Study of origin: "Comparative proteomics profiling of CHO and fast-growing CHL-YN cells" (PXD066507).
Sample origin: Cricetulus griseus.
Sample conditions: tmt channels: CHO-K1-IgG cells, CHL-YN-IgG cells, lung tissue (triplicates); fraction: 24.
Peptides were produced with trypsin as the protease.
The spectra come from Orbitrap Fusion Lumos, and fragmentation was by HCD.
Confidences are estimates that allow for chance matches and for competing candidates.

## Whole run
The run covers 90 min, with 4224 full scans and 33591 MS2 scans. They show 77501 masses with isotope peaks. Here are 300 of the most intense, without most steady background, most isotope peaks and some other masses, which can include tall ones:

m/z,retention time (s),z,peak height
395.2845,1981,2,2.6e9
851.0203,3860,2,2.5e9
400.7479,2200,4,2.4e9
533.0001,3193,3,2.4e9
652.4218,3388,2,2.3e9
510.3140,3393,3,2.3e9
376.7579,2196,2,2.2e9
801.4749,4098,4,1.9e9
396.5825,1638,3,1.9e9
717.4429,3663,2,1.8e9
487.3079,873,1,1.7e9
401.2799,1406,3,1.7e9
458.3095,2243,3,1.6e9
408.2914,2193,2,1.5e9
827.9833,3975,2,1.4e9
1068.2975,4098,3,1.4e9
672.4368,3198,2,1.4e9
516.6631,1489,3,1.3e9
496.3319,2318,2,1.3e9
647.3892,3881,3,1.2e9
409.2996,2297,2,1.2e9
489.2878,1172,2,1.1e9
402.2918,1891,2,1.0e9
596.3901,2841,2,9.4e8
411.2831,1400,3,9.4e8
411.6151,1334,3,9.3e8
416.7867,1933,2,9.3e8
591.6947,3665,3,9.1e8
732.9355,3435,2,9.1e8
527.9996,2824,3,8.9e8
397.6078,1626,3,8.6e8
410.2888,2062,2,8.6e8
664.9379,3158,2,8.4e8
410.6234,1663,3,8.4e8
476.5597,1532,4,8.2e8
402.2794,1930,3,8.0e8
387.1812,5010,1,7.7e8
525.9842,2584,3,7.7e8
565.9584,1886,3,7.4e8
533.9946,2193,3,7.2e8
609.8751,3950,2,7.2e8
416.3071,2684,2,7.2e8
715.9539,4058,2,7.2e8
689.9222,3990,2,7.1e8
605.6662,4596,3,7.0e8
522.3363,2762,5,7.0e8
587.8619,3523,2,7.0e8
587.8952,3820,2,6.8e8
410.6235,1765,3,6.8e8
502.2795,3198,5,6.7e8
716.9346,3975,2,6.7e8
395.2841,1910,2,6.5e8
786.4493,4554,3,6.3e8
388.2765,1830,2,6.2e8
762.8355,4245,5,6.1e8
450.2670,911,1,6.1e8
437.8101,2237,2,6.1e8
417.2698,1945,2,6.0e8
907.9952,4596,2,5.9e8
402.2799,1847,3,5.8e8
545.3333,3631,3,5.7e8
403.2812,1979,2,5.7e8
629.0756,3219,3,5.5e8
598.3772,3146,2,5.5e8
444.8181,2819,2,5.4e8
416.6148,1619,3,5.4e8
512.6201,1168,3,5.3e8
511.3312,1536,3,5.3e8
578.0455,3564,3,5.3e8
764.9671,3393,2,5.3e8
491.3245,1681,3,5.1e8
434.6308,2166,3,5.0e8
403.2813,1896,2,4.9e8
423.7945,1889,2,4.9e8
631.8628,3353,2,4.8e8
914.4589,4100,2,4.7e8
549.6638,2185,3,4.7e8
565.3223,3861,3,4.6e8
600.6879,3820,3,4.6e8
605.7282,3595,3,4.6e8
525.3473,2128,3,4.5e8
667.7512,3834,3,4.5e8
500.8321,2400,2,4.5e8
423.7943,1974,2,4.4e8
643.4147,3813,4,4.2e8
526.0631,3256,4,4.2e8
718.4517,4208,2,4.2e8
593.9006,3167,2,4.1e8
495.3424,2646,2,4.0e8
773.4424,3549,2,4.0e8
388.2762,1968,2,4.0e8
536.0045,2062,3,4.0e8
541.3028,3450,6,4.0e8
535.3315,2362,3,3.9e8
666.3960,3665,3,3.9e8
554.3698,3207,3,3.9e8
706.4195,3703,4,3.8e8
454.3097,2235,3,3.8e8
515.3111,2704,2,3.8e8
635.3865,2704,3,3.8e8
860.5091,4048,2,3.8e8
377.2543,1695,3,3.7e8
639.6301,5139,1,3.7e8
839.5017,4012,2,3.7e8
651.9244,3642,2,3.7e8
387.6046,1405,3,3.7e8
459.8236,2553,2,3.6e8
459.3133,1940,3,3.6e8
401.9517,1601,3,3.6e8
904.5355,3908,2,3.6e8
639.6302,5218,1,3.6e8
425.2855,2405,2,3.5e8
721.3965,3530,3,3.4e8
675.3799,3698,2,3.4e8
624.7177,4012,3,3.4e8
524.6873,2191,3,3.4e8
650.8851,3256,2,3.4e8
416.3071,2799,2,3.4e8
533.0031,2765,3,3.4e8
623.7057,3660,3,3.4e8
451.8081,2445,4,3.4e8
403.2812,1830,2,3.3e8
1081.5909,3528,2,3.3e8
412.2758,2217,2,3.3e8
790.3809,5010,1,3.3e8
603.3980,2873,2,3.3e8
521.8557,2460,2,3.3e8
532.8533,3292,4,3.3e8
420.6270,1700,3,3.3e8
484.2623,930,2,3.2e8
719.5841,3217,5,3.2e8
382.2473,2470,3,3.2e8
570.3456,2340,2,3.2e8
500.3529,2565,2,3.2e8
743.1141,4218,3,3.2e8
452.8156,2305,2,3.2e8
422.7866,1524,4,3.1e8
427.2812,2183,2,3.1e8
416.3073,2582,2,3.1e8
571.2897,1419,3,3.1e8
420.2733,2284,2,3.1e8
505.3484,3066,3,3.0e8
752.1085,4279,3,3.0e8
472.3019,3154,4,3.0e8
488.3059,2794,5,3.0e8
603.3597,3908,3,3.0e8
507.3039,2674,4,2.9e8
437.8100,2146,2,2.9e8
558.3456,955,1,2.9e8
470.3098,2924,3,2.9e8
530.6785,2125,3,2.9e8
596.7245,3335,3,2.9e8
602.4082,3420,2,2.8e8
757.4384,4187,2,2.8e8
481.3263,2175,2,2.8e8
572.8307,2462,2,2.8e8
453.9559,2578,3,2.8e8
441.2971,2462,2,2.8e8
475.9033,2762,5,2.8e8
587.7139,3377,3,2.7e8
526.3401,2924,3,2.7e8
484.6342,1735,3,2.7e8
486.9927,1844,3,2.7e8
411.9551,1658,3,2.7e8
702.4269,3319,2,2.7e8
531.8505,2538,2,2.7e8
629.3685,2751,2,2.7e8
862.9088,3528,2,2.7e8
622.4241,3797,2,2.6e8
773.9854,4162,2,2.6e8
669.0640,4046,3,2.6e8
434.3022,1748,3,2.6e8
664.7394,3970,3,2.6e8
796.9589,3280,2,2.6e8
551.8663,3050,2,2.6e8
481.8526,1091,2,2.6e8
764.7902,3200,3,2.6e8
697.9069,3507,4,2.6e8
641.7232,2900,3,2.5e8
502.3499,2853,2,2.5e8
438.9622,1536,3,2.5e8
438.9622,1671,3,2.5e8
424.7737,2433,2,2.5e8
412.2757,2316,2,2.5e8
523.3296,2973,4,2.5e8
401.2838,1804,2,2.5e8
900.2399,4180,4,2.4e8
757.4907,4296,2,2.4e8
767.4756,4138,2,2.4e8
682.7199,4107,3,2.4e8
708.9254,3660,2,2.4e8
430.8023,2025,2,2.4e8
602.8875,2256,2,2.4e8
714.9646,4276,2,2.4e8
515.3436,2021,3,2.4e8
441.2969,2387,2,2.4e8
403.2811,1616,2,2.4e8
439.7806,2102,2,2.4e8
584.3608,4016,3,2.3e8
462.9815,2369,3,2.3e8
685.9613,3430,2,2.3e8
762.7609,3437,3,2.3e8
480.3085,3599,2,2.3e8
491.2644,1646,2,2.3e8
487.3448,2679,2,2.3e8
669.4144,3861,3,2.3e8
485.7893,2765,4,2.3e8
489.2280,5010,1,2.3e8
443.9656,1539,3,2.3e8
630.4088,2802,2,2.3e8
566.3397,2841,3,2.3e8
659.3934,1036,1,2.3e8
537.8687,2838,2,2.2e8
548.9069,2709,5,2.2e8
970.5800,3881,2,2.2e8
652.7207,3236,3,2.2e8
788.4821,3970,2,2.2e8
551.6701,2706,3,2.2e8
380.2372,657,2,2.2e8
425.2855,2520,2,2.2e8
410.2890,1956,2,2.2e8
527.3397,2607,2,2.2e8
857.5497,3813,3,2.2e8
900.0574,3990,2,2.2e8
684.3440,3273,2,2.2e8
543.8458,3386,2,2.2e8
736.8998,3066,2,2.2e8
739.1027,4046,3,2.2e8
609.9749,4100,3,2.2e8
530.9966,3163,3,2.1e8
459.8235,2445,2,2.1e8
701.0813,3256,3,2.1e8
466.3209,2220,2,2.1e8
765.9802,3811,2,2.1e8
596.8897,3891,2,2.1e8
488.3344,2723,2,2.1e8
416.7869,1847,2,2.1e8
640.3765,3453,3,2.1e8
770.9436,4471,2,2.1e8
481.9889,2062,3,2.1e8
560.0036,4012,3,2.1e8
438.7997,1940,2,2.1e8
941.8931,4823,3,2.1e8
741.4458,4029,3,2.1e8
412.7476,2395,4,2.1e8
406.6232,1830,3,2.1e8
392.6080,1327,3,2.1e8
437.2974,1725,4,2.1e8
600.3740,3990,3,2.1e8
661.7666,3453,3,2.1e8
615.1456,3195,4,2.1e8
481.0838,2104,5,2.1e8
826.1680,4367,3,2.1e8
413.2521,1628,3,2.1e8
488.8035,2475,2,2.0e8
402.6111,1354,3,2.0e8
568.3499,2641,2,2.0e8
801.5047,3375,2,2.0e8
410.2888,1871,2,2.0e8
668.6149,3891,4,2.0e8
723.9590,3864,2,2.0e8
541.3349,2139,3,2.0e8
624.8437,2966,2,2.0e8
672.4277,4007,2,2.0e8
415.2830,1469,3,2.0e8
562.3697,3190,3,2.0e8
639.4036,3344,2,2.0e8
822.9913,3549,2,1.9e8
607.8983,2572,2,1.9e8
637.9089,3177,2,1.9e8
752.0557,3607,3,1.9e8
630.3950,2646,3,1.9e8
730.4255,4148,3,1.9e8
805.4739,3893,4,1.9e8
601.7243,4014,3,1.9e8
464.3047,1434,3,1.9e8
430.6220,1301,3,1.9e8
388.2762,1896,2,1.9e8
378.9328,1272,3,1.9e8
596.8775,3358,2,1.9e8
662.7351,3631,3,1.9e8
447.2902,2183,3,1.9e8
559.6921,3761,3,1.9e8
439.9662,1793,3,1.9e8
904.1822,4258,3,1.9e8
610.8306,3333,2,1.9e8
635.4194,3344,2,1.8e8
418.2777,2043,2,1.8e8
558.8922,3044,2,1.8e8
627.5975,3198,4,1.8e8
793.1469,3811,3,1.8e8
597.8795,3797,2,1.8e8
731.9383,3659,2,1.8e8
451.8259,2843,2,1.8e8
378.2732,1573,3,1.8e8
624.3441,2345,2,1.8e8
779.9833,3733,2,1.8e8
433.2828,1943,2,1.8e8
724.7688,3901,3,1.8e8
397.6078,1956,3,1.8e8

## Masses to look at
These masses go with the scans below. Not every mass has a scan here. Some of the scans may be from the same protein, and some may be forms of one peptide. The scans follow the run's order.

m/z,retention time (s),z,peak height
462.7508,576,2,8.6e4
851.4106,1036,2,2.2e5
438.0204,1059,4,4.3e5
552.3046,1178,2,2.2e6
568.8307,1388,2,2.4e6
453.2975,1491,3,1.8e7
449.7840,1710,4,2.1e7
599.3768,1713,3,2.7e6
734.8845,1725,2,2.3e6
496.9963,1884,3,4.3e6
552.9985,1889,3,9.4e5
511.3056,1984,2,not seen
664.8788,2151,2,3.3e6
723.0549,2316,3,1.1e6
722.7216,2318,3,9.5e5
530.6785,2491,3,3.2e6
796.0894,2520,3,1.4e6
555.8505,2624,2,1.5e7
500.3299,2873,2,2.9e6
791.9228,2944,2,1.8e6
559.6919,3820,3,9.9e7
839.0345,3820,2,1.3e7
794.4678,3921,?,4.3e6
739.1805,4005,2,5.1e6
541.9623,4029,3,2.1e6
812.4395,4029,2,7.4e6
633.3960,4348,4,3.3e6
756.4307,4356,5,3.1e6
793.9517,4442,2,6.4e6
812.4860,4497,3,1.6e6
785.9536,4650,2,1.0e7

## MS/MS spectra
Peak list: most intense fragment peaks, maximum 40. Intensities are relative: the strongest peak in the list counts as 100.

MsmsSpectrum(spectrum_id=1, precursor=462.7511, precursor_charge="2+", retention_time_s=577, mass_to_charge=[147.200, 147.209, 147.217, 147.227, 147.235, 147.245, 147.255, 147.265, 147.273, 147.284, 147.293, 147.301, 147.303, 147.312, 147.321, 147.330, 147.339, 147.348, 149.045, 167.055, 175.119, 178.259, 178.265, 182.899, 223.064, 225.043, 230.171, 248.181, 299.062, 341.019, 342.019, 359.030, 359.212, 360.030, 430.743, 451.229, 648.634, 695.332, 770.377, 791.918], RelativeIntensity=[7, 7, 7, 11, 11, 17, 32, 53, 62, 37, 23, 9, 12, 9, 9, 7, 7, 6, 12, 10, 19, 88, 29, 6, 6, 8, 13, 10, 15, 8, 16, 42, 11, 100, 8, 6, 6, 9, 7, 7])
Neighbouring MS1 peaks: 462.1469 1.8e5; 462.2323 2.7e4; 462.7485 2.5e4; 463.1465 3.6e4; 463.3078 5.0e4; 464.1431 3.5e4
Interpreted peaks: none made
Best hit: no reliable match

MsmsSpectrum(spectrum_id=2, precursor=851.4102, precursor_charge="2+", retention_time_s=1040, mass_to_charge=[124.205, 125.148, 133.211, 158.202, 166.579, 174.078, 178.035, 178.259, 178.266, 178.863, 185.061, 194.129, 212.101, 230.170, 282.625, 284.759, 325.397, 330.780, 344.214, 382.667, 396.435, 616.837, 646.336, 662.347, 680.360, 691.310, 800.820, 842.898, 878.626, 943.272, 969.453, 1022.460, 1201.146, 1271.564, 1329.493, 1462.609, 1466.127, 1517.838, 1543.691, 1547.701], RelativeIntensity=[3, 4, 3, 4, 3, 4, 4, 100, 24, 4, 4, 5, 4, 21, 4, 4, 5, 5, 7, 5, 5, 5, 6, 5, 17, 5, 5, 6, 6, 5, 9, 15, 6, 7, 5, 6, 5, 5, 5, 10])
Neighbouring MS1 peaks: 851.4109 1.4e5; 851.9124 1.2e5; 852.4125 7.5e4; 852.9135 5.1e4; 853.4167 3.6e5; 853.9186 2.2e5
Interpreted peaks: 230.170 is intact tag | 344.214 is b1 | 646.336 is b4 | 662.347 is y4-H2O | 680.360 is y4 | 842.898 is p-NH3++ | 969.453 is y7 | 1022.460 is b8 | 1271.564 is y10
Best hit: [+229.1629]-NSSQSSSDGSC[+57.0215]K[+229.1629] - probable
Protein: BTB domain-containing protein (Btbd10, A0A8C2MT50)

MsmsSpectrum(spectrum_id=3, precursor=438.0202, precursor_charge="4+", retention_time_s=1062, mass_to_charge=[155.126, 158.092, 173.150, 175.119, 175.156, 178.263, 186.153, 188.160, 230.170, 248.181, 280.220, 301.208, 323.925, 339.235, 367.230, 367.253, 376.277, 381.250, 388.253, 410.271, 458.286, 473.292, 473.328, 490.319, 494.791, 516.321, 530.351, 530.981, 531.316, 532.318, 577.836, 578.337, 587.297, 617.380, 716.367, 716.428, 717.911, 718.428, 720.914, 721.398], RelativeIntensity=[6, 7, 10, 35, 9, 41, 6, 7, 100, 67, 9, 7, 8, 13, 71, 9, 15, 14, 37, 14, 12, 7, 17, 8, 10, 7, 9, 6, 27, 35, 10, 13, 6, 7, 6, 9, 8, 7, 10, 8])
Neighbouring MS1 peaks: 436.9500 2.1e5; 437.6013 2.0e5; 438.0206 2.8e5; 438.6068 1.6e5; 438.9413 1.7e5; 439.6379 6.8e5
Interpreted peaks: 158.092 is y1-NH3 | 175.119 is y1 | 230.170 is intact tag | 367.230 is y4++ | 381.250 is b3++ | 458.286 is b5++ | 494.791 is y7++ | 716.428 is y4-NH3
Best hit: [+229.1629]-K[+229.1629]SSPGTSNK[+229.1629]R - probable
Protein: Ras GTPase-activating protein 1 (H671_2g5541, A0A061IJ42)

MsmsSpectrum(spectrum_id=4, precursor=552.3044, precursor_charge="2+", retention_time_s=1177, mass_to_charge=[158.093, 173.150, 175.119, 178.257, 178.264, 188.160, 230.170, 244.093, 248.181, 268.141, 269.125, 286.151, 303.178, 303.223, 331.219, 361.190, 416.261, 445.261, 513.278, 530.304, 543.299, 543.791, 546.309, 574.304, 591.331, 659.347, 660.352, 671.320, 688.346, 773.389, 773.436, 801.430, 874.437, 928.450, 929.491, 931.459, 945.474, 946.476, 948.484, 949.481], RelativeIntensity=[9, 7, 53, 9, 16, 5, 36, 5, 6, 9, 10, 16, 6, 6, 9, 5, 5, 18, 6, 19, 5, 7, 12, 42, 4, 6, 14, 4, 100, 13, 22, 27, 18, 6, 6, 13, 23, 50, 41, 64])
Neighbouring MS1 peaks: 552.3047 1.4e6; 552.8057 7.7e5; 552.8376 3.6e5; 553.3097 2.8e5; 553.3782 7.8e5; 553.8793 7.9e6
Interpreted peaks: 158.093 is y1-NH3 | 175.119 is y1 | 230.170 is intact tag | 244.093 is int NE | 286.151 is y2-NH3 | 303.178 is y2 | 303.223 is a1 | 331.219 is b1 | 416.261 is y3 | 445.261 is b2 | 513.278 is y4-NH3 | 530.304 is y4 | 543.299 is p-H2O++ | 543.791 is p-NH3++ | 546.309 is a3 | 574.304 is b3 | 659.347 is y5 | 660.352 is a4 | 671.320 is b4-NH3 | 688.346 is b4 | 773.389 is y6 | 773.436 is a5 | 801.430 is b5 | 929.491 is b6
Best hit: [+229.1629]-TNENIQR - confident
Protein: Ras GTPase-activating protein 1 (H671_2g5541, A0A061IJ42)

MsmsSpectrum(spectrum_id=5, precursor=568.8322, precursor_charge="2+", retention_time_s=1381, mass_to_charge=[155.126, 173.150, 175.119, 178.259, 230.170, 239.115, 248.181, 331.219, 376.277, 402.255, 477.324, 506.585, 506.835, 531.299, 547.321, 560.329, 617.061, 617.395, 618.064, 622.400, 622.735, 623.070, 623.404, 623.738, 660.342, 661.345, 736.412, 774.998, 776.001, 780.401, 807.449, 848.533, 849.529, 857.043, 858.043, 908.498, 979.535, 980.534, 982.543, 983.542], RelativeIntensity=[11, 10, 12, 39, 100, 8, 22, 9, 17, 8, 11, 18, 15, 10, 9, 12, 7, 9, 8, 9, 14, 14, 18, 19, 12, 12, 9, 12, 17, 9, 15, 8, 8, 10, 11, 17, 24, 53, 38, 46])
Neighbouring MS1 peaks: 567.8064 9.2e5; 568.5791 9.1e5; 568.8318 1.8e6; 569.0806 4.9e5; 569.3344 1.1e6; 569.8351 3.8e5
Interpreted peaks: none made
Best hit: no confident match

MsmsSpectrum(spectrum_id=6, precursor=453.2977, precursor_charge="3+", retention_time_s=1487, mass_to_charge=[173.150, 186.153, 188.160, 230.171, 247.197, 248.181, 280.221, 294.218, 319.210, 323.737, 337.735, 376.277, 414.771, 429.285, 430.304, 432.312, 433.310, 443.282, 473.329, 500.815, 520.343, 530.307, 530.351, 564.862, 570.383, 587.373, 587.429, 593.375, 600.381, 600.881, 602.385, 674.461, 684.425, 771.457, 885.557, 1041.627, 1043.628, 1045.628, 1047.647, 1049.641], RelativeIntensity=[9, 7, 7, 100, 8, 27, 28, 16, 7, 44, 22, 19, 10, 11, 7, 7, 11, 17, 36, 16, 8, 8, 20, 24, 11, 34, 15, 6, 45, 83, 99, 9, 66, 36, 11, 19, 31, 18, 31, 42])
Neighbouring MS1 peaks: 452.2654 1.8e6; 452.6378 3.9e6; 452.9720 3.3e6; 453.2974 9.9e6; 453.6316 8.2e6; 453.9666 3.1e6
Interpreted peaks: 230.171 is intact tag | 294.218 is b1++ | 337.735 is b2++ | 376.277 is y1 | 414.771 is b4++ | 443.282 is b5++ | 473.329 is y2 | 530.351 is y3 | 587.373 is y4 | 587.429 is b1 | 674.461 is b2 | 684.425 is y5 | 771.457 is y6 | 885.557 is b5
Best hit: [+229.1629]-K[+229.1629]SPGGPK[+229.1629] - confident
Protein: Apoptosis inhibitor 5 (Api5, A0A9J7G9F8)

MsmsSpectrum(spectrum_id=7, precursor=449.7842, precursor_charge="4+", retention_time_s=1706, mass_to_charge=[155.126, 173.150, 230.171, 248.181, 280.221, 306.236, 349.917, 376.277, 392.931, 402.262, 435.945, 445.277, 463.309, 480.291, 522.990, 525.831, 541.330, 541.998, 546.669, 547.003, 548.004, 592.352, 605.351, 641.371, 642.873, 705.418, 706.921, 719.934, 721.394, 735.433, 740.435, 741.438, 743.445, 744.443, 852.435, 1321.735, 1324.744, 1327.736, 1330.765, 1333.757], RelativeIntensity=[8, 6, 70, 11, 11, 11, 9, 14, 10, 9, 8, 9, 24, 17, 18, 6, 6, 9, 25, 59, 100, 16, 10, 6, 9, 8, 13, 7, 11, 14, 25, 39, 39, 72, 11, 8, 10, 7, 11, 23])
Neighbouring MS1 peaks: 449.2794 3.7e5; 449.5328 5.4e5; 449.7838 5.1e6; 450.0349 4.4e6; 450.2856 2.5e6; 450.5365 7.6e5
Interpreted peaks: 230.171 is intact tag | 376.277 is y1 | 402.262 is b4+++ | 445.277 is b5+++ | 463.309 is y2 | 592.352 is y3 | 605.351 is y6++ | 721.394 is y4 | 852.435 is y5
Best hit: [+229.1629]-K[+229.1629]K[+229.1629]MEESK[+229.1629] - probable
Protein: Heat shock protein 90 alpha (cytosolic), class B member 1 (LOC100754792, A0A8C2MUK8)

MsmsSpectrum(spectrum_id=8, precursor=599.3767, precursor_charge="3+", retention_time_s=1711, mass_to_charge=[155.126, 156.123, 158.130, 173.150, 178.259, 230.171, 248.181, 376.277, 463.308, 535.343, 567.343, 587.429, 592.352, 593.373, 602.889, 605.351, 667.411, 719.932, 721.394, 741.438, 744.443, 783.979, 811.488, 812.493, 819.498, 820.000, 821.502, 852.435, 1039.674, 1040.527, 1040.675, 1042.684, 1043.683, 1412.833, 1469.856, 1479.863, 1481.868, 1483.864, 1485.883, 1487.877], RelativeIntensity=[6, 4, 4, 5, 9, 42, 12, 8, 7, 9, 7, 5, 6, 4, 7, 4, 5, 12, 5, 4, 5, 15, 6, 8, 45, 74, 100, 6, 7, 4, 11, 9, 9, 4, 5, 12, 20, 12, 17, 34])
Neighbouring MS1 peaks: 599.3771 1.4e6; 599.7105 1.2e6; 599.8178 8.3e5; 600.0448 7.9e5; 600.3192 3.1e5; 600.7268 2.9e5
Same neutral mass as scan 7, in a different charge state and at about the same time. Shared peaks include scan 7's y1, y2, y3, y4, y5 and y6++.
Interpreted peaks: 230.171 is intact tag | 376.277 is y1 | 463.308 is y2 | 587.429 is b1 | 592.352 is y3 | 593.373 is p-H2O+++ | 602.889 is b4++ | 605.351 is y6++ | 667.411 is b5++ | 721.394 is y4 | 852.435 is y5
Best hit: [+229.1629]-K[+229.1629]K[+229.1629]MEESK[+229.1629] - probable
Protein: Heat shock protein 90 alpha (cytosolic), class B member 1 (LOC100754792, A0A8C2MUK8)

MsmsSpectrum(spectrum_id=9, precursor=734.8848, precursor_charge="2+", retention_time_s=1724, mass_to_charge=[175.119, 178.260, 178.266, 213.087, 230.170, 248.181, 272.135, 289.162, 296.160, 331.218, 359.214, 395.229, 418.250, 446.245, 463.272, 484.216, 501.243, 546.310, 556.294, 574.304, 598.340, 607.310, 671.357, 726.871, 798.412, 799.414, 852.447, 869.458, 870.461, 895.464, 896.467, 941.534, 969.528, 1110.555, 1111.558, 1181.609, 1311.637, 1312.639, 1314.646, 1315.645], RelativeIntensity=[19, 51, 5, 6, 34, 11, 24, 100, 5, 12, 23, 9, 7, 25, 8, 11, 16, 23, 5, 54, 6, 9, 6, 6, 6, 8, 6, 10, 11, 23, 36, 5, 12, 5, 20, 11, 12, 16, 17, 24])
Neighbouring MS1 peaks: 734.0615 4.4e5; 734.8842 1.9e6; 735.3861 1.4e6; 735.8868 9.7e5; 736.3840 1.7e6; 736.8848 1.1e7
Interpreted peaks: 175.119 is y1 | 213.087 is int PD | 230.170 is intact tag | 272.135 is y2-NH3 | 289.162 is y2 | 296.160 is int PPT | 331.218 is a1 | 359.214 is b1 | 395.229 is int PPTV | 418.250 is a2 | 446.245 is b2 | 484.216 is y4-NH3 | 501.243 is y4 | 546.310 is a3 | 556.294 is b3-H2O | 574.304 is b3 | 607.310 is int PPTVPD | 671.357 is b4 | 798.412 is y7 | 869.458 is b6 | 895.464 is y8 | 1110.555 is y10
Best hit: [+229.1629]-ESQPPTVPDNR - confident
Protein: Pericentriolar material 1 protein isoform X1 (Pcm1, A0A9J7F475)

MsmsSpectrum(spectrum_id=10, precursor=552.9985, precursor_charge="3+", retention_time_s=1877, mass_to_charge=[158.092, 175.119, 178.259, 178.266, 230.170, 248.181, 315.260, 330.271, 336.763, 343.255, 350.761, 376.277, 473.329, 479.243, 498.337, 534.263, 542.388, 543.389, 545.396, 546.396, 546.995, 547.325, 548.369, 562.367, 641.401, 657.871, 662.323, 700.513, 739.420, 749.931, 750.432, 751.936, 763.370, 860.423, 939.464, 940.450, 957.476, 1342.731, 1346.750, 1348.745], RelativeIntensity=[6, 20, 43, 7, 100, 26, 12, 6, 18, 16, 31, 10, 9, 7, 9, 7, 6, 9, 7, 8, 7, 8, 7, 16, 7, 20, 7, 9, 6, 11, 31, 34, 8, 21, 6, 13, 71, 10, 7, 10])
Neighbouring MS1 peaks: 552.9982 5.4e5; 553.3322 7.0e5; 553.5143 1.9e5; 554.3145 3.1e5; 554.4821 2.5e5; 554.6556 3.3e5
Interpreted peaks: 158.092 is y1-NH3 | 175.119 is y1 | 230.170 is intact tag | 315.260 is a1 | 343.255 is b1 | 350.761 is b2++ | 479.243 is y9++ | 498.337 is b5++ | 534.263 is y5 | 546.995 is p-H2O+++ | 547.325 is p-NH3+++ | 562.367 is b6++ | 641.401 is b8++ | 657.871 is y10++ | 662.323 is y6 | 700.513 is b2 | 763.370 is y7 | 860.423 is y8 | 939.464 is y9-H2O | 940.450 is y9-NH3 | 957.476 is y9
Best hit: [+229.1629]-LK[+229.1629]PPTQTGSNR - confident
Protein: Ashwin (CUNH2orf49, G3H5P0)

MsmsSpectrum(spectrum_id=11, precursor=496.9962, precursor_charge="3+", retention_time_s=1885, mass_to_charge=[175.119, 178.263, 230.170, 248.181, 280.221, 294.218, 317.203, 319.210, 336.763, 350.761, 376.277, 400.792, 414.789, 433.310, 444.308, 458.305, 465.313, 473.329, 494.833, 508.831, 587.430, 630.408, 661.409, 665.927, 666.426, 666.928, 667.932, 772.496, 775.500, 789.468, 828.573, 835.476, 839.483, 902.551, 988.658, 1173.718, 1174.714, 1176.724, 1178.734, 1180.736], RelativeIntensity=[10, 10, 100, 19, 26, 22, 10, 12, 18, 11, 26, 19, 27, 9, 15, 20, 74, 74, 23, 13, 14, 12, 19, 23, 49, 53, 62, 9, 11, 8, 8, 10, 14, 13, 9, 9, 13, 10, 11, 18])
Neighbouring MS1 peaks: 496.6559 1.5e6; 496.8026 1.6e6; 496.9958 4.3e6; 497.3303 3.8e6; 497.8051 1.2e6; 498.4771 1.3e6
Interpreted peaks: 230.170 is intact tag | 294.218 is b1++ | 350.761 is b2++ | 376.277 is y1 | 414.789 is b3++ | 458.305 is b4++ | 473.329 is y2 | 508.831 is b5++ | 587.430 is b1 | 661.409 is y4 | 789.468 is y5 | 828.573 is b3 | 902.551 is y6
Best hit: [+229.1629]-K[+229.1629]LQSTPK[+229.1629] - confident
Protein: ATP-dependent RNA helicase DHX29 (DHX29, G3HHX8)

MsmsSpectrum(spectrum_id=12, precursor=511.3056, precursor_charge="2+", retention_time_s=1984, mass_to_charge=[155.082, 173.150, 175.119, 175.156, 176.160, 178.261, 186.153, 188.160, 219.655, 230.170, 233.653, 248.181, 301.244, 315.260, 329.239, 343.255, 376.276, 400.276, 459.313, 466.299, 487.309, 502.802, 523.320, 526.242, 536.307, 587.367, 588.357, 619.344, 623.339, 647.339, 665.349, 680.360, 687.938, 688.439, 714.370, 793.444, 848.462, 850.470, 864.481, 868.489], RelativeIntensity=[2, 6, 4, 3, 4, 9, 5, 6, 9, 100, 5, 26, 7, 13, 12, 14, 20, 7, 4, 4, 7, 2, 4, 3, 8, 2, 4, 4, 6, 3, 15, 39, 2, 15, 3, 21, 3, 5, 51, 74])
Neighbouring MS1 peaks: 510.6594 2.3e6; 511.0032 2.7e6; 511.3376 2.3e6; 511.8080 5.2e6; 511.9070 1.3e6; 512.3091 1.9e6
Interpreted peaks: none made
Best hit: unknown

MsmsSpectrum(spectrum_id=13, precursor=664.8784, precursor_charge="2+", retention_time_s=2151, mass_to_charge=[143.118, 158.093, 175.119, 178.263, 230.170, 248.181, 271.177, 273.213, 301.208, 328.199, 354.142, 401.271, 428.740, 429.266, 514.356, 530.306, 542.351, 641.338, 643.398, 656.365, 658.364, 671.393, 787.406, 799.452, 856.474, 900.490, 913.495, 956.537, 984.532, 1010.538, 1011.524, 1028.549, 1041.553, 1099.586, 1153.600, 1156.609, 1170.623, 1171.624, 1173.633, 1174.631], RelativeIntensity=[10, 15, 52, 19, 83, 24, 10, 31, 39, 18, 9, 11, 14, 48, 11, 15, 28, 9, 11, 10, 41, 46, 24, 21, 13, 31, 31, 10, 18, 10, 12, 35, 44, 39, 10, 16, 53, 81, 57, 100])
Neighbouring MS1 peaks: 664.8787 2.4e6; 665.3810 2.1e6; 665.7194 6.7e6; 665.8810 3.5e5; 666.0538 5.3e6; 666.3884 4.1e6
Interpreted peaks: 158.093 is y1-NH3 | 175.119 is y1 | 230.170 is intact tag | 271.177 is y2-NH3 | 273.213 is a1 | 301.208 is b1 | 328.199 is y3-NH3 | 401.271 is a2 | 429.266 is b2 | 514.356 is a3 | 530.306 is y6 | 542.351 is b3 | 641.338 is y7-NH3 | 643.398 is a4 | 656.365 is p-NH3++ | 658.364 is y7 | 671.393 is b4 | 787.406 is y8 | 799.452 is b5 | 856.474 is b6 | 900.490 is y9 | 913.495 is b7 | 956.537 is a8 | 984.532 is b8 | 1010.538 is y10-H2O | 1011.524 is y10-NH3 | 1028.549 is y10 | 1041.553 is b9
Best hit: [+229.1629]-AQLEQGGAGIR - confident
Protein: Coiled-coil and C2 domain-containing protein 1A (H671_3g9836, A0A061I841)

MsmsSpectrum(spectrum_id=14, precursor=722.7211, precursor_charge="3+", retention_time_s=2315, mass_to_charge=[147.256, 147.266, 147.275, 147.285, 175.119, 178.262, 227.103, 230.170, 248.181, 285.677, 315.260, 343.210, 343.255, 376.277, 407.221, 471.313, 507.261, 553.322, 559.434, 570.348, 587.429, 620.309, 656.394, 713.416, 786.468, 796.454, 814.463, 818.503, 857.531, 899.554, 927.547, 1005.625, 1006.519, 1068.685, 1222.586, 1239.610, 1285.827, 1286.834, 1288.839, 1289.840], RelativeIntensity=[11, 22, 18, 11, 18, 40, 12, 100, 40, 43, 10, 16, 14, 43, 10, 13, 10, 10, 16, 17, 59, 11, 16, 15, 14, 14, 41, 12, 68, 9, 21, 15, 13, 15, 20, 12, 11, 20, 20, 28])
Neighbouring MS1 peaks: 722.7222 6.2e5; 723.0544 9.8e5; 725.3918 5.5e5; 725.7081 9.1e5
Interpreted peaks: 175.119 is y1 | 230.170 is intact tag | 285.677 is y5++ | 315.260 is a1 | 343.210 is y3 | 343.255 is b1 | 407.221 is y8++ | 471.313 is b2 | 507.261 is y10++ | 553.322 is y5-NH3 | 570.348 is y5 | 620.309 is y12++ | 656.394 is b4 | 713.416 is b5 | 786.468 is a6 | 796.454 is b6-H2O | 814.463 is b6 | 899.554 is a7 | 927.547 is b7 | 1222.586 is y12-NH3 | 1239.610 is y12
Best hit: [+229.1629]-IQGQGTLPEAEAGDARPAR - confident
Protein: E3 ubiquitin-protein ligase RNF26 (Rnf26, A0A061I1A7)

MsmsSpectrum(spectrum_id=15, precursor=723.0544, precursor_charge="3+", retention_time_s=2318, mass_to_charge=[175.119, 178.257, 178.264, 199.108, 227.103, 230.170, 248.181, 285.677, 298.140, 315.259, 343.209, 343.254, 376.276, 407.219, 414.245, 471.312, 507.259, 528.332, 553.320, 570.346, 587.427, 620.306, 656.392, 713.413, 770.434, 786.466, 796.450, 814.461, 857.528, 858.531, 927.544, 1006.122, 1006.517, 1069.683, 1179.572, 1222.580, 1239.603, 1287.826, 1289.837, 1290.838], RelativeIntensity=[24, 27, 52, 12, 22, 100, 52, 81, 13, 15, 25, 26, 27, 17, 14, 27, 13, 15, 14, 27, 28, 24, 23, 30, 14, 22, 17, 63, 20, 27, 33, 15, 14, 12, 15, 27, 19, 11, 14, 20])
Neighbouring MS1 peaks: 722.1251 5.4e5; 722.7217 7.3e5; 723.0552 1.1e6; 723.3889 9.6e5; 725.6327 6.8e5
Interpreted peaks: 175.119 is y1 | 199.108 is int PE-CO | 227.103 is int PE | 230.170 is intact tag | 285.677 is y5++ | 298.140 is int PEA | 315.259 is a1 | 343.209 is y3 | 343.254 is b1 | 407.219 is y8++ | 471.312 is b2 | 507.259 is y10++ | 528.332 is b3 | 553.320 is y5-NH3 | 570.346 is y5 | 620.306 is y12++ | 656.392 is b4 | 713.413 is b5 | 786.466 is a6 | 796.450 is b6-H2O | 814.461 is b6 | 927.544 is b7 | 1222.580 is y12-NH3 | 1239.603 is y12
Best hit: [+229.1629]-IQGQGTLPEAEAGDARPAR via the M+1 peak - confident
Protein: E3 ubiquitin-protein ligase RNF26 (Rnf26, A0A061I1A7)

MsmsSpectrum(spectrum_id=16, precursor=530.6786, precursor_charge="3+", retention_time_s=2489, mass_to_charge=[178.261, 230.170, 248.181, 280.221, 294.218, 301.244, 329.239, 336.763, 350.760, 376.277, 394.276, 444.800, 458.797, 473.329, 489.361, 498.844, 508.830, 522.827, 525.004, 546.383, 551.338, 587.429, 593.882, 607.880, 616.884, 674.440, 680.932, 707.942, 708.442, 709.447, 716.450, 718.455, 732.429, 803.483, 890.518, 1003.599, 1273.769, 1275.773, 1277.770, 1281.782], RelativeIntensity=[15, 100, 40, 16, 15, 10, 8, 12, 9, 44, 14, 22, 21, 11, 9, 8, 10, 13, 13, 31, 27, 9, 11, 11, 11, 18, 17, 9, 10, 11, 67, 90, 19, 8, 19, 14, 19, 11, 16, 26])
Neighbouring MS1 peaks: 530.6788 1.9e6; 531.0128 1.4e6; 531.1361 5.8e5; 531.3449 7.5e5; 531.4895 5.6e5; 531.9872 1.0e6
Interpreted peaks: 230.170 is intact tag | 294.218 is b1++ | 350.760 is b2++ | 376.277 is y1 | 394.276 is b3++ | 458.797 is b4++ | 489.361 is y2 | 522.827 is b5++ | 525.004 is p-NH3+++ | 546.383 is y3 | 551.338 is b6++ | 587.429 is b1 | 607.880 is b7++ | 674.440 is y4 | 803.483 is y5 | 890.518 is y6 | 1003.599 is y7
Best hit: [+229.1629]-K[+229.1629]LSEQGLK[+229.1629] - confident
Protein: Mitochondrial tRNA methylthiotransferase CDK5RAP1 (H671_6g15521, A0A061I2F2)

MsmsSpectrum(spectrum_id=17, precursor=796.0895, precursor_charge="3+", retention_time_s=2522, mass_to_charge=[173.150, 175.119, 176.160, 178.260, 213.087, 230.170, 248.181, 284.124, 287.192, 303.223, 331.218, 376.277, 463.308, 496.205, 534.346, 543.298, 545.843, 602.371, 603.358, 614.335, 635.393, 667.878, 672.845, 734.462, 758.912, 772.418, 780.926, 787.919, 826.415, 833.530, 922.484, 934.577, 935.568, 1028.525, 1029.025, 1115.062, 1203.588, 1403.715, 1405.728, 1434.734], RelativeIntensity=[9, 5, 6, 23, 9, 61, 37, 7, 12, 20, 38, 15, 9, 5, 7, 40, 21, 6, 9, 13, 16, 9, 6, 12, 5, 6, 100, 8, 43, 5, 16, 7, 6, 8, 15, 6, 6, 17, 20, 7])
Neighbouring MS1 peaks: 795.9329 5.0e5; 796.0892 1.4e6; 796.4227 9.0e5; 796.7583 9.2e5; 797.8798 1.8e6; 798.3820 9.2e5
Interpreted peaks: 213.087 is int PD | 230.170 is intact tag | 284.124 is int PDA | 303.223 is a1 | 331.218 is b1 | 376.277 is y1 | 463.308 is y2 | 496.205 is int PDAPD | 534.346 is y3 | 543.298 is b3 | 545.843 is y8++ | 603.358 is y9++ | 614.335 is b4 | 635.393 is y4 | 667.878 is y10++ | 734.462 is y5 | 772.418 is y12-NH3++ | 780.926 is y12++ | 826.415 is b6 | 833.530 is y6 | 922.484 is y15++ | 934.577 is y7 | 1028.525 is y17++ | 1029.025 is y17++ isotope
Best hit: [+229.1629]-TPDAPDPEEDRTVVTASK[+229.1629] - confident
Protein: Rho guanine nucleotide exchange factor 26 (Arhgef26, A0A8C2QK10)

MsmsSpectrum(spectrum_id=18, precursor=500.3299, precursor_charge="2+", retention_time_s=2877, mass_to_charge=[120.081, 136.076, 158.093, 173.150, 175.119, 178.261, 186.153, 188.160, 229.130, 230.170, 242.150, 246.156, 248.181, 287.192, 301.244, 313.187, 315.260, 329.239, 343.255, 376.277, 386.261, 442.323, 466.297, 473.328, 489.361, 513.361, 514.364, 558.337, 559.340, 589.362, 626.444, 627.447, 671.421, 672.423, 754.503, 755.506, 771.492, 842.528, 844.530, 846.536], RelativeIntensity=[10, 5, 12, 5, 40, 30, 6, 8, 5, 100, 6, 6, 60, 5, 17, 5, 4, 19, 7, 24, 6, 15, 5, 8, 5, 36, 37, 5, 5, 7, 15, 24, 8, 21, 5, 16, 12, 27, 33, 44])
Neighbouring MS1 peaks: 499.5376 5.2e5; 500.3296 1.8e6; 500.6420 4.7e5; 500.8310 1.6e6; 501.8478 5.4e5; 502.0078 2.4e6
Interpreted peaks: 158.093 is y1-NH3 | 175.119 is y1 | 229.130 is y2-NH3 | 230.170 is intact tag | 246.156 is y2 | 301.244 is a1 | 313.187 is int AIQ | 329.239 is b1 | 442.323 is b2 | 513.361 is b3 | 558.337 is y5 | 626.444 is b4 | 671.421 is y6 | 754.503 is b5
Best hit: [+229.1629]-VLAIQAR - confident
Protein: non-specific serine/threonine protein kinase (Srpk2, A0A9J7KEI1)

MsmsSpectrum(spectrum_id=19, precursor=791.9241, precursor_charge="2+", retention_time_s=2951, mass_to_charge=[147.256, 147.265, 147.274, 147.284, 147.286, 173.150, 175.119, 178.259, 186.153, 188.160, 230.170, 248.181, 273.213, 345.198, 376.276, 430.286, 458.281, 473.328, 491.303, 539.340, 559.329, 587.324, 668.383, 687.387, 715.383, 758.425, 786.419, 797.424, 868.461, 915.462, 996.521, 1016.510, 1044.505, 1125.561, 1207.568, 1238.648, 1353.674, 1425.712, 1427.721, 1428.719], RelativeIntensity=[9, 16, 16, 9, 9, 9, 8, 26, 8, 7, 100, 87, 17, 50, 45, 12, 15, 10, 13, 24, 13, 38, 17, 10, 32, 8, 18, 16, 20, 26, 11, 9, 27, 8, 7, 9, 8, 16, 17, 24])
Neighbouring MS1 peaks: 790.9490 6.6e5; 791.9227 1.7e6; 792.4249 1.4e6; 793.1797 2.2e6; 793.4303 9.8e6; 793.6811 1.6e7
Interpreted peaks: 230.170 is intact tag | 345.198 is b1 | 376.276 is y1 | 430.286 is a2 | 458.281 is b2 | 539.340 is y2 | 559.329 is a3 | 587.324 is b3 | 668.383 is y3 | 687.387 is a4 | 715.383 is b4 | 758.425 is a5 | 786.419 is b5 | 797.424 is y4 | 868.461 is y5 | 915.462 is b6 | 996.521 is y6 | 1016.510 is a7 | 1044.505 is b7 | 1125.561 is y7 | 1207.568 is b8 | 1238.648 is y8
Best hit: [+229.1629]-DLEQAEEYK[+229.1629] - confident
Protein: Tubulin-specific chaperone A (Tbca, A0A3L7I5Q3)

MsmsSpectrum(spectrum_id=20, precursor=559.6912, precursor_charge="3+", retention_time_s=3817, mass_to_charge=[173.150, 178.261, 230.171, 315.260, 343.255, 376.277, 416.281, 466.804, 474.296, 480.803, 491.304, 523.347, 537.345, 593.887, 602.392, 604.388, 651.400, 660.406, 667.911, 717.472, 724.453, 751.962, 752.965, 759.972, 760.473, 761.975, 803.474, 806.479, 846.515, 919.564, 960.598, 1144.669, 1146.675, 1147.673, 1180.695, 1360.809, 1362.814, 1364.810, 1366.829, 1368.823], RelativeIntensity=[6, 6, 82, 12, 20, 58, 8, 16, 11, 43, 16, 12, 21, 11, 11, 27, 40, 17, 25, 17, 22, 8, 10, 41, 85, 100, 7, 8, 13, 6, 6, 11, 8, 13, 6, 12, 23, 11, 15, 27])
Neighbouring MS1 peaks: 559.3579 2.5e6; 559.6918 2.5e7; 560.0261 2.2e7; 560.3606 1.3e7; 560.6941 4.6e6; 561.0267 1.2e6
Interpreted peaks: 230.171 is intact tag | 315.260 is a1 | 343.255 is b1 | 376.277 is y1 | 416.281 is b3++ | 474.296 is b2 | 480.803 is b4++ | 491.304 is y2 | 537.345 is b5++ | 593.887 is b6++ | 602.392 is y6++ | 604.388 is y3 | 651.400 is b7++ | 667.911 is y7++ | 717.472 is y4 | 846.515 is y5 | 960.598 is b4
Best hit: [+229.1629]-LMK[+229.1629]EILDK[+229.1629] - confident
Protein: Heat shock protein 90 alpha (cytosolic), class B member 1 (LOC100754792, A0A8C2MUK8)

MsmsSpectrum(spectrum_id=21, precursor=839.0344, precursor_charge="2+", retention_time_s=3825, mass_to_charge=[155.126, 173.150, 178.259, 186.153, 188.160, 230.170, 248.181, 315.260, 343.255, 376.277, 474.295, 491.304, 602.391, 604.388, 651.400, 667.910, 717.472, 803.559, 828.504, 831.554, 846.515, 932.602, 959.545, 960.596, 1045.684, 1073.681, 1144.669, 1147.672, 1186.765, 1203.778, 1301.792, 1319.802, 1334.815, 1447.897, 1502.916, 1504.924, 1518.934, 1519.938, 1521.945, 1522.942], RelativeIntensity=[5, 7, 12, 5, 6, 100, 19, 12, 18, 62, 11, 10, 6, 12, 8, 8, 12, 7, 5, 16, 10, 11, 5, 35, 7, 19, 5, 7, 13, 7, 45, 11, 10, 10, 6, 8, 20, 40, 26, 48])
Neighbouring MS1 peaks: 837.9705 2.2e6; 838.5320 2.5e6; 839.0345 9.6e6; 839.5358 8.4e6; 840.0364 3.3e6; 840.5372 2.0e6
Same neutral mass as scan 20, in a different charge state and at about the same time. Recurring here: scan 20's b7++, y1, y2, y3, y4, y5, y6++ and y7++.
Interpreted peaks: 230.170 is intact tag | 315.260 is a1 | 343.255 is b1 | 376.277 is y1 | 474.295 is b2 | 491.304 is y2 | 602.391 is y6++ | 604.388 is y3 | 651.400 is b7++ | 667.910 is y7++ | 717.472 is y4 | 803.559 is a3 | 828.504 is y5-H2O | 831.554 is b3 | 846.515 is y5 | 932.602 is a4 | 960.596 is b4 | 1045.684 is a5 | 1073.681 is b5 | 1186.765 is b6 | 1203.778 is y6 | 1301.792 is b7 | 1334.815 is y7
Best hit: [+229.1629]-LMK[+229.1629]EILDK[+229.1629] - confident
Protein: Heat shock protein 90 alpha (cytosolic), class B member 1 (LOC100754792, A0A8C2MUK8)

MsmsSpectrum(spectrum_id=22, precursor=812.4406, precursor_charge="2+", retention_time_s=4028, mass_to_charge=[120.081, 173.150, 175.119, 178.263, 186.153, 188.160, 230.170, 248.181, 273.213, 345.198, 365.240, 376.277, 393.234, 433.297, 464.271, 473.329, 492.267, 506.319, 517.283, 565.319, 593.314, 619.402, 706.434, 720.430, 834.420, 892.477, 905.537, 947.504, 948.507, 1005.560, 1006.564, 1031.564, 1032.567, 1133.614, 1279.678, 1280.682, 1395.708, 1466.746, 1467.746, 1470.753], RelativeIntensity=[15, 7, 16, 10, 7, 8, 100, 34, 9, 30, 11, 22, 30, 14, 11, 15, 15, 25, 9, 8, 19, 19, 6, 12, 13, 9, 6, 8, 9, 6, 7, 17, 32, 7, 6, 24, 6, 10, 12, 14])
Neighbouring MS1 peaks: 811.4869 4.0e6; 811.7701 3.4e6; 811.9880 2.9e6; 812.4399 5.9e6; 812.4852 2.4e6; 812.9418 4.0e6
Interpreted peaks: 120.081 is imm F | 175.119 is y1 | 230.170 is intact tag | 345.198 is b1 | 464.271 is a2 | 492.267 is b2 | 565.319 is a3 | 593.314 is b3 | 834.420 is b6 | 947.504 is b7 | 948.507 is b7 isotope | 1031.564 is y10 | 1279.678 is y12
Best hit: [+229.1629]-DFTPSGIVGAFQR - confident
Protein: ATP synthase F(0) complex subunit f, mitochondrial (Atp5mf, A0A8C2MD74)

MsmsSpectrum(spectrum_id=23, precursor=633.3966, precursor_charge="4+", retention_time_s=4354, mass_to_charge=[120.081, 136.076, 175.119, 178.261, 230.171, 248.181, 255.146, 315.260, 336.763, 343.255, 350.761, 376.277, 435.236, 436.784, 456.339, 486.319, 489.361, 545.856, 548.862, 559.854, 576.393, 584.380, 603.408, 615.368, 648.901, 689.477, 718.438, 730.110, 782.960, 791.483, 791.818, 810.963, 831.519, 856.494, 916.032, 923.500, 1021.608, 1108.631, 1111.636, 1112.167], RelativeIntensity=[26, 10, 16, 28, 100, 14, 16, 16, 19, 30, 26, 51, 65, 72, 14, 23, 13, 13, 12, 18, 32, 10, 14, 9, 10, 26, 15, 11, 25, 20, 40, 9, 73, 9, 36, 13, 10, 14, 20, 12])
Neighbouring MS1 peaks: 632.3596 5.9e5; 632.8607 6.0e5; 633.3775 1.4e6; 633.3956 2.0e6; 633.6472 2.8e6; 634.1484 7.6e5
Interpreted peaks: 120.081 is imm F | 230.171 is intact tag | 315.260 is a1 | 343.255 is b1 | 350.761 is b2++ | 376.277 is y1 | 489.361 is y2 | 548.862 is b6++ | 576.393 is y3 | 584.380 is b7++ | 648.901 is b8++ | 689.477 is y4 | 718.438 is b9-NH3++ | 730.110 is y15+++ | 782.960 is b10-NH3++ | 810.963 is y12++ | 856.494 is b11-NH3++ | 916.032 is y14++ | 1021.608 is b14++
Best hit: [+229.1629]-LK[+229.1629]PLGEAEREFILSLK[+229.1629] - confident
Protein: Neurolysin, mitochondrial (Nln, G3H4M6)

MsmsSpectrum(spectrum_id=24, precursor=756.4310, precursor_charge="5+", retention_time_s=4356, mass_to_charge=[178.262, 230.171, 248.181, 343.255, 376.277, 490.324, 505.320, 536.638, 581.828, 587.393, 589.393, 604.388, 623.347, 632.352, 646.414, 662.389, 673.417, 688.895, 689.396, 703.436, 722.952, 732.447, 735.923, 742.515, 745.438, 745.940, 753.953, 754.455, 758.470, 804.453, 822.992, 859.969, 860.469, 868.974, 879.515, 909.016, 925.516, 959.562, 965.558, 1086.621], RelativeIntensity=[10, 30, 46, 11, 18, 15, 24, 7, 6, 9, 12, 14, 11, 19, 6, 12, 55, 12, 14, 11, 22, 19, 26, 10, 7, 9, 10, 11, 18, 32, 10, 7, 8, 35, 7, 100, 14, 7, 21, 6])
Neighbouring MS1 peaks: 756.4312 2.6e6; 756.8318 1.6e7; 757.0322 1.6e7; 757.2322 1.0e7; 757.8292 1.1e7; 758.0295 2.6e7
Interpreted peaks: none made
Best hit: unknown

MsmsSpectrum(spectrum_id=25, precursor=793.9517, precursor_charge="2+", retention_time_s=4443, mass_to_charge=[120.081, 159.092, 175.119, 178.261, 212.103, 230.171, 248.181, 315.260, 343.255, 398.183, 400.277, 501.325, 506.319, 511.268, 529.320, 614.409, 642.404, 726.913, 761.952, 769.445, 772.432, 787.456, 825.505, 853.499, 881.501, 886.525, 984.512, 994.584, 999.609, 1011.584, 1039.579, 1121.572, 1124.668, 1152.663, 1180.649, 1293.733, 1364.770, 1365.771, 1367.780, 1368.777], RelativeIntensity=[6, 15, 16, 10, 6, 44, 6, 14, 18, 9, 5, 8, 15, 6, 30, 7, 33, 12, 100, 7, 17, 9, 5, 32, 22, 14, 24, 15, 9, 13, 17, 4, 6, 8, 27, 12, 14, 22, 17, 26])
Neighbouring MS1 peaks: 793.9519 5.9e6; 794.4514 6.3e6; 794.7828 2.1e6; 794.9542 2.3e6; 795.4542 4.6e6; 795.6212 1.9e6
Interpreted peaks: 159.092 is imm W | 175.119 is y1 | 230.171 is intact tag | 315.260 is a1 | 343.255 is b1 | 398.183 is int PNW | 400.277 is b2 | 501.325 is a3 | 511.268 is int LPNW | 529.320 is b3 | 614.409 is a4 | 642.404 is b4 | 761.952 is p-CH4SO++ | 825.505 is a6 | 853.499 is b6 | 881.501 is y7-CH4SO | 994.584 is y8-CH4SO | 1011.584 is a7 | 1039.579 is b7 | 1124.668 is a8 | 1152.663 is b8 | 1180.649 is y10-CH4SO
Best hit: [+229.1629]-LGELPNWILM[+15.9949]R - confident
Protein: ATP synthase F(0) complex subunit f, mitochondrial (Atp5mf, A0A8C2MD74)

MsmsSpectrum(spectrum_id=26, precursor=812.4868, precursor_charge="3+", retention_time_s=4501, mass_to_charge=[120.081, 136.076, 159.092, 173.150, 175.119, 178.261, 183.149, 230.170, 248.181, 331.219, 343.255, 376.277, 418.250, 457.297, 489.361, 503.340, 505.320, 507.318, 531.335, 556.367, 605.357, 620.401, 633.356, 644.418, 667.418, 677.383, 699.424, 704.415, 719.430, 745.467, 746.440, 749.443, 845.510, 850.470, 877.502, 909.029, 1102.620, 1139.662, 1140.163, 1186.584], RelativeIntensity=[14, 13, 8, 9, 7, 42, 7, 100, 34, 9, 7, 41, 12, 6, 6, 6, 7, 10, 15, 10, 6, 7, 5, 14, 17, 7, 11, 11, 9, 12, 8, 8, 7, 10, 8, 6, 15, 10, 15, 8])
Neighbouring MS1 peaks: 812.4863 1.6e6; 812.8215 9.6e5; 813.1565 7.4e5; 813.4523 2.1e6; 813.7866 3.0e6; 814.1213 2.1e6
Interpreted peaks: 230.170 is intact tag | 331.219 is b1 | 376.277 is y1 | 418.250 is b2 | 503.340 is a3 | 507.318 is y2 | 531.335 is b3 | 620.401 is y3 | 644.418 is b4 | 667.418 is y7++ | 745.467 is b5 | 749.443 is y4 | 877.502 is y5 | 1102.620 is b8
Best hit: [+229.1629]-TSLLTLEDVK[+229.1629]QELMK[+229.1629] - confident
Protein: ATP-dependent RNA helicase DHX29 (DHX29, G3HHX8)

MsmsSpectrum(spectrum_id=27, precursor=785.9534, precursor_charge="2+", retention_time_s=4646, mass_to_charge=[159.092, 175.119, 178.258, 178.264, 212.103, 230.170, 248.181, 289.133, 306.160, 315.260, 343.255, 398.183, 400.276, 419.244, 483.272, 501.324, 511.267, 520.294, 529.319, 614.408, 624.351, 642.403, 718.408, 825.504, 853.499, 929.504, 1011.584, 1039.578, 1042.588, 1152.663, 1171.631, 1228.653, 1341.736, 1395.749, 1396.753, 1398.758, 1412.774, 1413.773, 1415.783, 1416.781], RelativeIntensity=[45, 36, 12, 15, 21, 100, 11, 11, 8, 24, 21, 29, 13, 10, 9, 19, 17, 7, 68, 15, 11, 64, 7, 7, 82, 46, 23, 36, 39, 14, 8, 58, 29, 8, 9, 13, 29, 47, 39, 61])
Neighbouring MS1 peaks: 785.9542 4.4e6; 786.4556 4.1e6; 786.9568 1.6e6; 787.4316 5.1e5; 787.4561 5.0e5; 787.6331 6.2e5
Against scan 25, the neutral mass is about 16.00 Da lighter. Shared peaks include scan 25's b1, b2, b3, b4, b6, b7, b8 and y1.
Interpreted peaks: 159.092 is imm W | 175.119 is y1 | 212.103 is int PN | 230.170 is intact tag | 289.133 is y2-NH3 | 306.160 is y2 | 315.260 is a1 | 343.255 is b1 | 398.183 is int PNW | 400.276 is b2 | 419.244 is y3 | 501.324 is a3 | 511.267 is int LPNW | 529.319 is b3 | 614.408 is a4 | 624.351 is int PNWIL | 642.403 is b4 | 718.408 is y5 | 825.504 is a6 | 853.499 is b6 | 929.504 is y7 | 1011.584 is a7 | 1039.578 is b7 | 1042.588 is y8 | 1152.663 is b8 | 1171.631 is y9 | 1228.653 is y10
Best hit: [+229.1629]-LGELPNWILMR - confident
Protein: ATP synthase F(0) complex subunit f, mitochondrial (Atp5mf, A0A8C2MD74)

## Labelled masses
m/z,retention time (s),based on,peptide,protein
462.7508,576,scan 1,not assigned,-
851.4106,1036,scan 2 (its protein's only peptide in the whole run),[+229.1629]-NSSQSSSDGSC[+57.0215]K[+229.1629],Btbd10 (rests on one peptide)
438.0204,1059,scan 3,[+229.1629]-K[+229.1629]SSPGTSNK[+229.1629]R,Ras GTPase-activating protein 1 (A0A061IJ42)
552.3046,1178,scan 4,[+229.1629]-TNENIQR,Ras GTPase-activating protein 1 (A0A061IJ42)
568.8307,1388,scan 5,not assigned,-
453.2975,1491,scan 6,[+229.1629]-K[+229.1629]SPGGPK[+229.1629],Api5
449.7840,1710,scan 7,[+229.1629]-K[+229.1629]K[+229.1629]MEESK[+229.1629],"Heat shock protein 90 alpha (cytosolic), class B member 1 (A0A8C2MUK8)"
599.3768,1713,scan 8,[+229.1629]-K[+229.1629]K[+229.1629]MEESK[+229.1629],"Heat shock protein 90 alpha (cytosolic), class B member 1 (A0A8C2MUK8)"
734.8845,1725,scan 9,[+229.1629]-ESQPPTVPDNR,Pcm1
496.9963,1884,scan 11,[+229.1629]-K[+229.1629]LQSTPK[+229.1629],DHX29
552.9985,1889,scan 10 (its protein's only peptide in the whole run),[+229.1629]-LK[+229.1629]PPTQTGSNR,CUNH2orf49 (rests on one peptide)
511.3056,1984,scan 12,not assigned,-
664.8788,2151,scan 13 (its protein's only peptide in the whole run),[+229.1629]-AQLEQGGAGIR,Coiled-coil and C2 domain-containing protein 1A (A0A061I841) (rests on one peptide)
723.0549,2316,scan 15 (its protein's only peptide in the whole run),[+229.1629]-IQGQGTLPEAEAGDARPAR via the M+1 peak,Rnf26 (rests on one peptide)
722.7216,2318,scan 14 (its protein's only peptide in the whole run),[+229.1629]-IQGQGTLPEAEAGDARPAR,Rnf26 (rests on one peptide)
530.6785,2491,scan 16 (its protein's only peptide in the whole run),[+229.1629]-K[+229.1629]LSEQGLK[+229.1629],Mitochondrial tRNA methylthiotransferase CDK5RAP1 (A0A061I2F2) (rests on one peptide)
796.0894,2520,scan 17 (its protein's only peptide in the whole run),[+229.1629]-TPDAPDPEEDRTVVTASK[+229.1629],Arhgef26 (rests on one peptide)
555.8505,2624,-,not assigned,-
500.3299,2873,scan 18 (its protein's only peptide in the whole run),[+229.1629]-VLAIQAR,Srpk2 (rests on one peptide)
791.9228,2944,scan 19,[+229.1629]-DLEQAEEYK[+229.1629],Tbca
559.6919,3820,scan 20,[+229.1629]-LMK[+229.1629]EILDK[+229.1629],"Heat shock protein 90 alpha (cytosolic), class B member 1 (A0A8C2MUK8)"
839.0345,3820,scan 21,[+229.1629]-LMK[+229.1629]EILDK[+229.1629],"Heat shock protein 90 alpha (cytosolic), class B member 1 (A0A8C2MUK8)"
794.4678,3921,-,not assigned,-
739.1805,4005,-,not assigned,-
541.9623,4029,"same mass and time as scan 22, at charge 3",[+229.1629]-DFTPSGIVGAFQR,Atp5mf
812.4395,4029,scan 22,[+229.1629]-DFTPSGIVGAFQR,Atp5mf
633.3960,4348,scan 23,[+229.1629]-LK[+229.1629]PLGEAEREFILSLK[+229.1629],Nln
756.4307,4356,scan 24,not assigned,-
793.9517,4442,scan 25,[+229.1629]-LGELPNWILM[+15.9949]R,Atp5mf
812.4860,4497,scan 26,[+229.1629]-TSLLTLEDVK[+229.1629]QELMK[+229.1629],DHX29
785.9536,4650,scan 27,[+229.1629]-LGELPNWILMR,Atp5mf

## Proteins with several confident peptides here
- Scans 3 and 4: 2 peptides of Ras GTPase-activating protein 1 (H671_2g5541, A0A061IJ42). These scans cover residues 417-423 and 605-614 of its 1072 residues.
- Scans 7, 8, 20 and 21: 2 peptides of Heat shock protein 90 alpha (cytosolic), class B member 1 (LOC100754792, A0A8C2MUK8). These scans cover residues 551-557 and 566-573 of its 724 residues.
- Scans 11 and 26: 2 peptides of ATP-dependent RNA helicase DHX29 (DHX29, G3HHX8). These scans cover residues 554-560 and 1168-1182 of its 1371 residues.
- Scans 22, 25 and 27: 2 peptides of ATP synthase F(0) complex subunit f, mitochondrial (Atp5mf, A0A8C2MD74). These scans cover residues 17-40 of its 88 residues.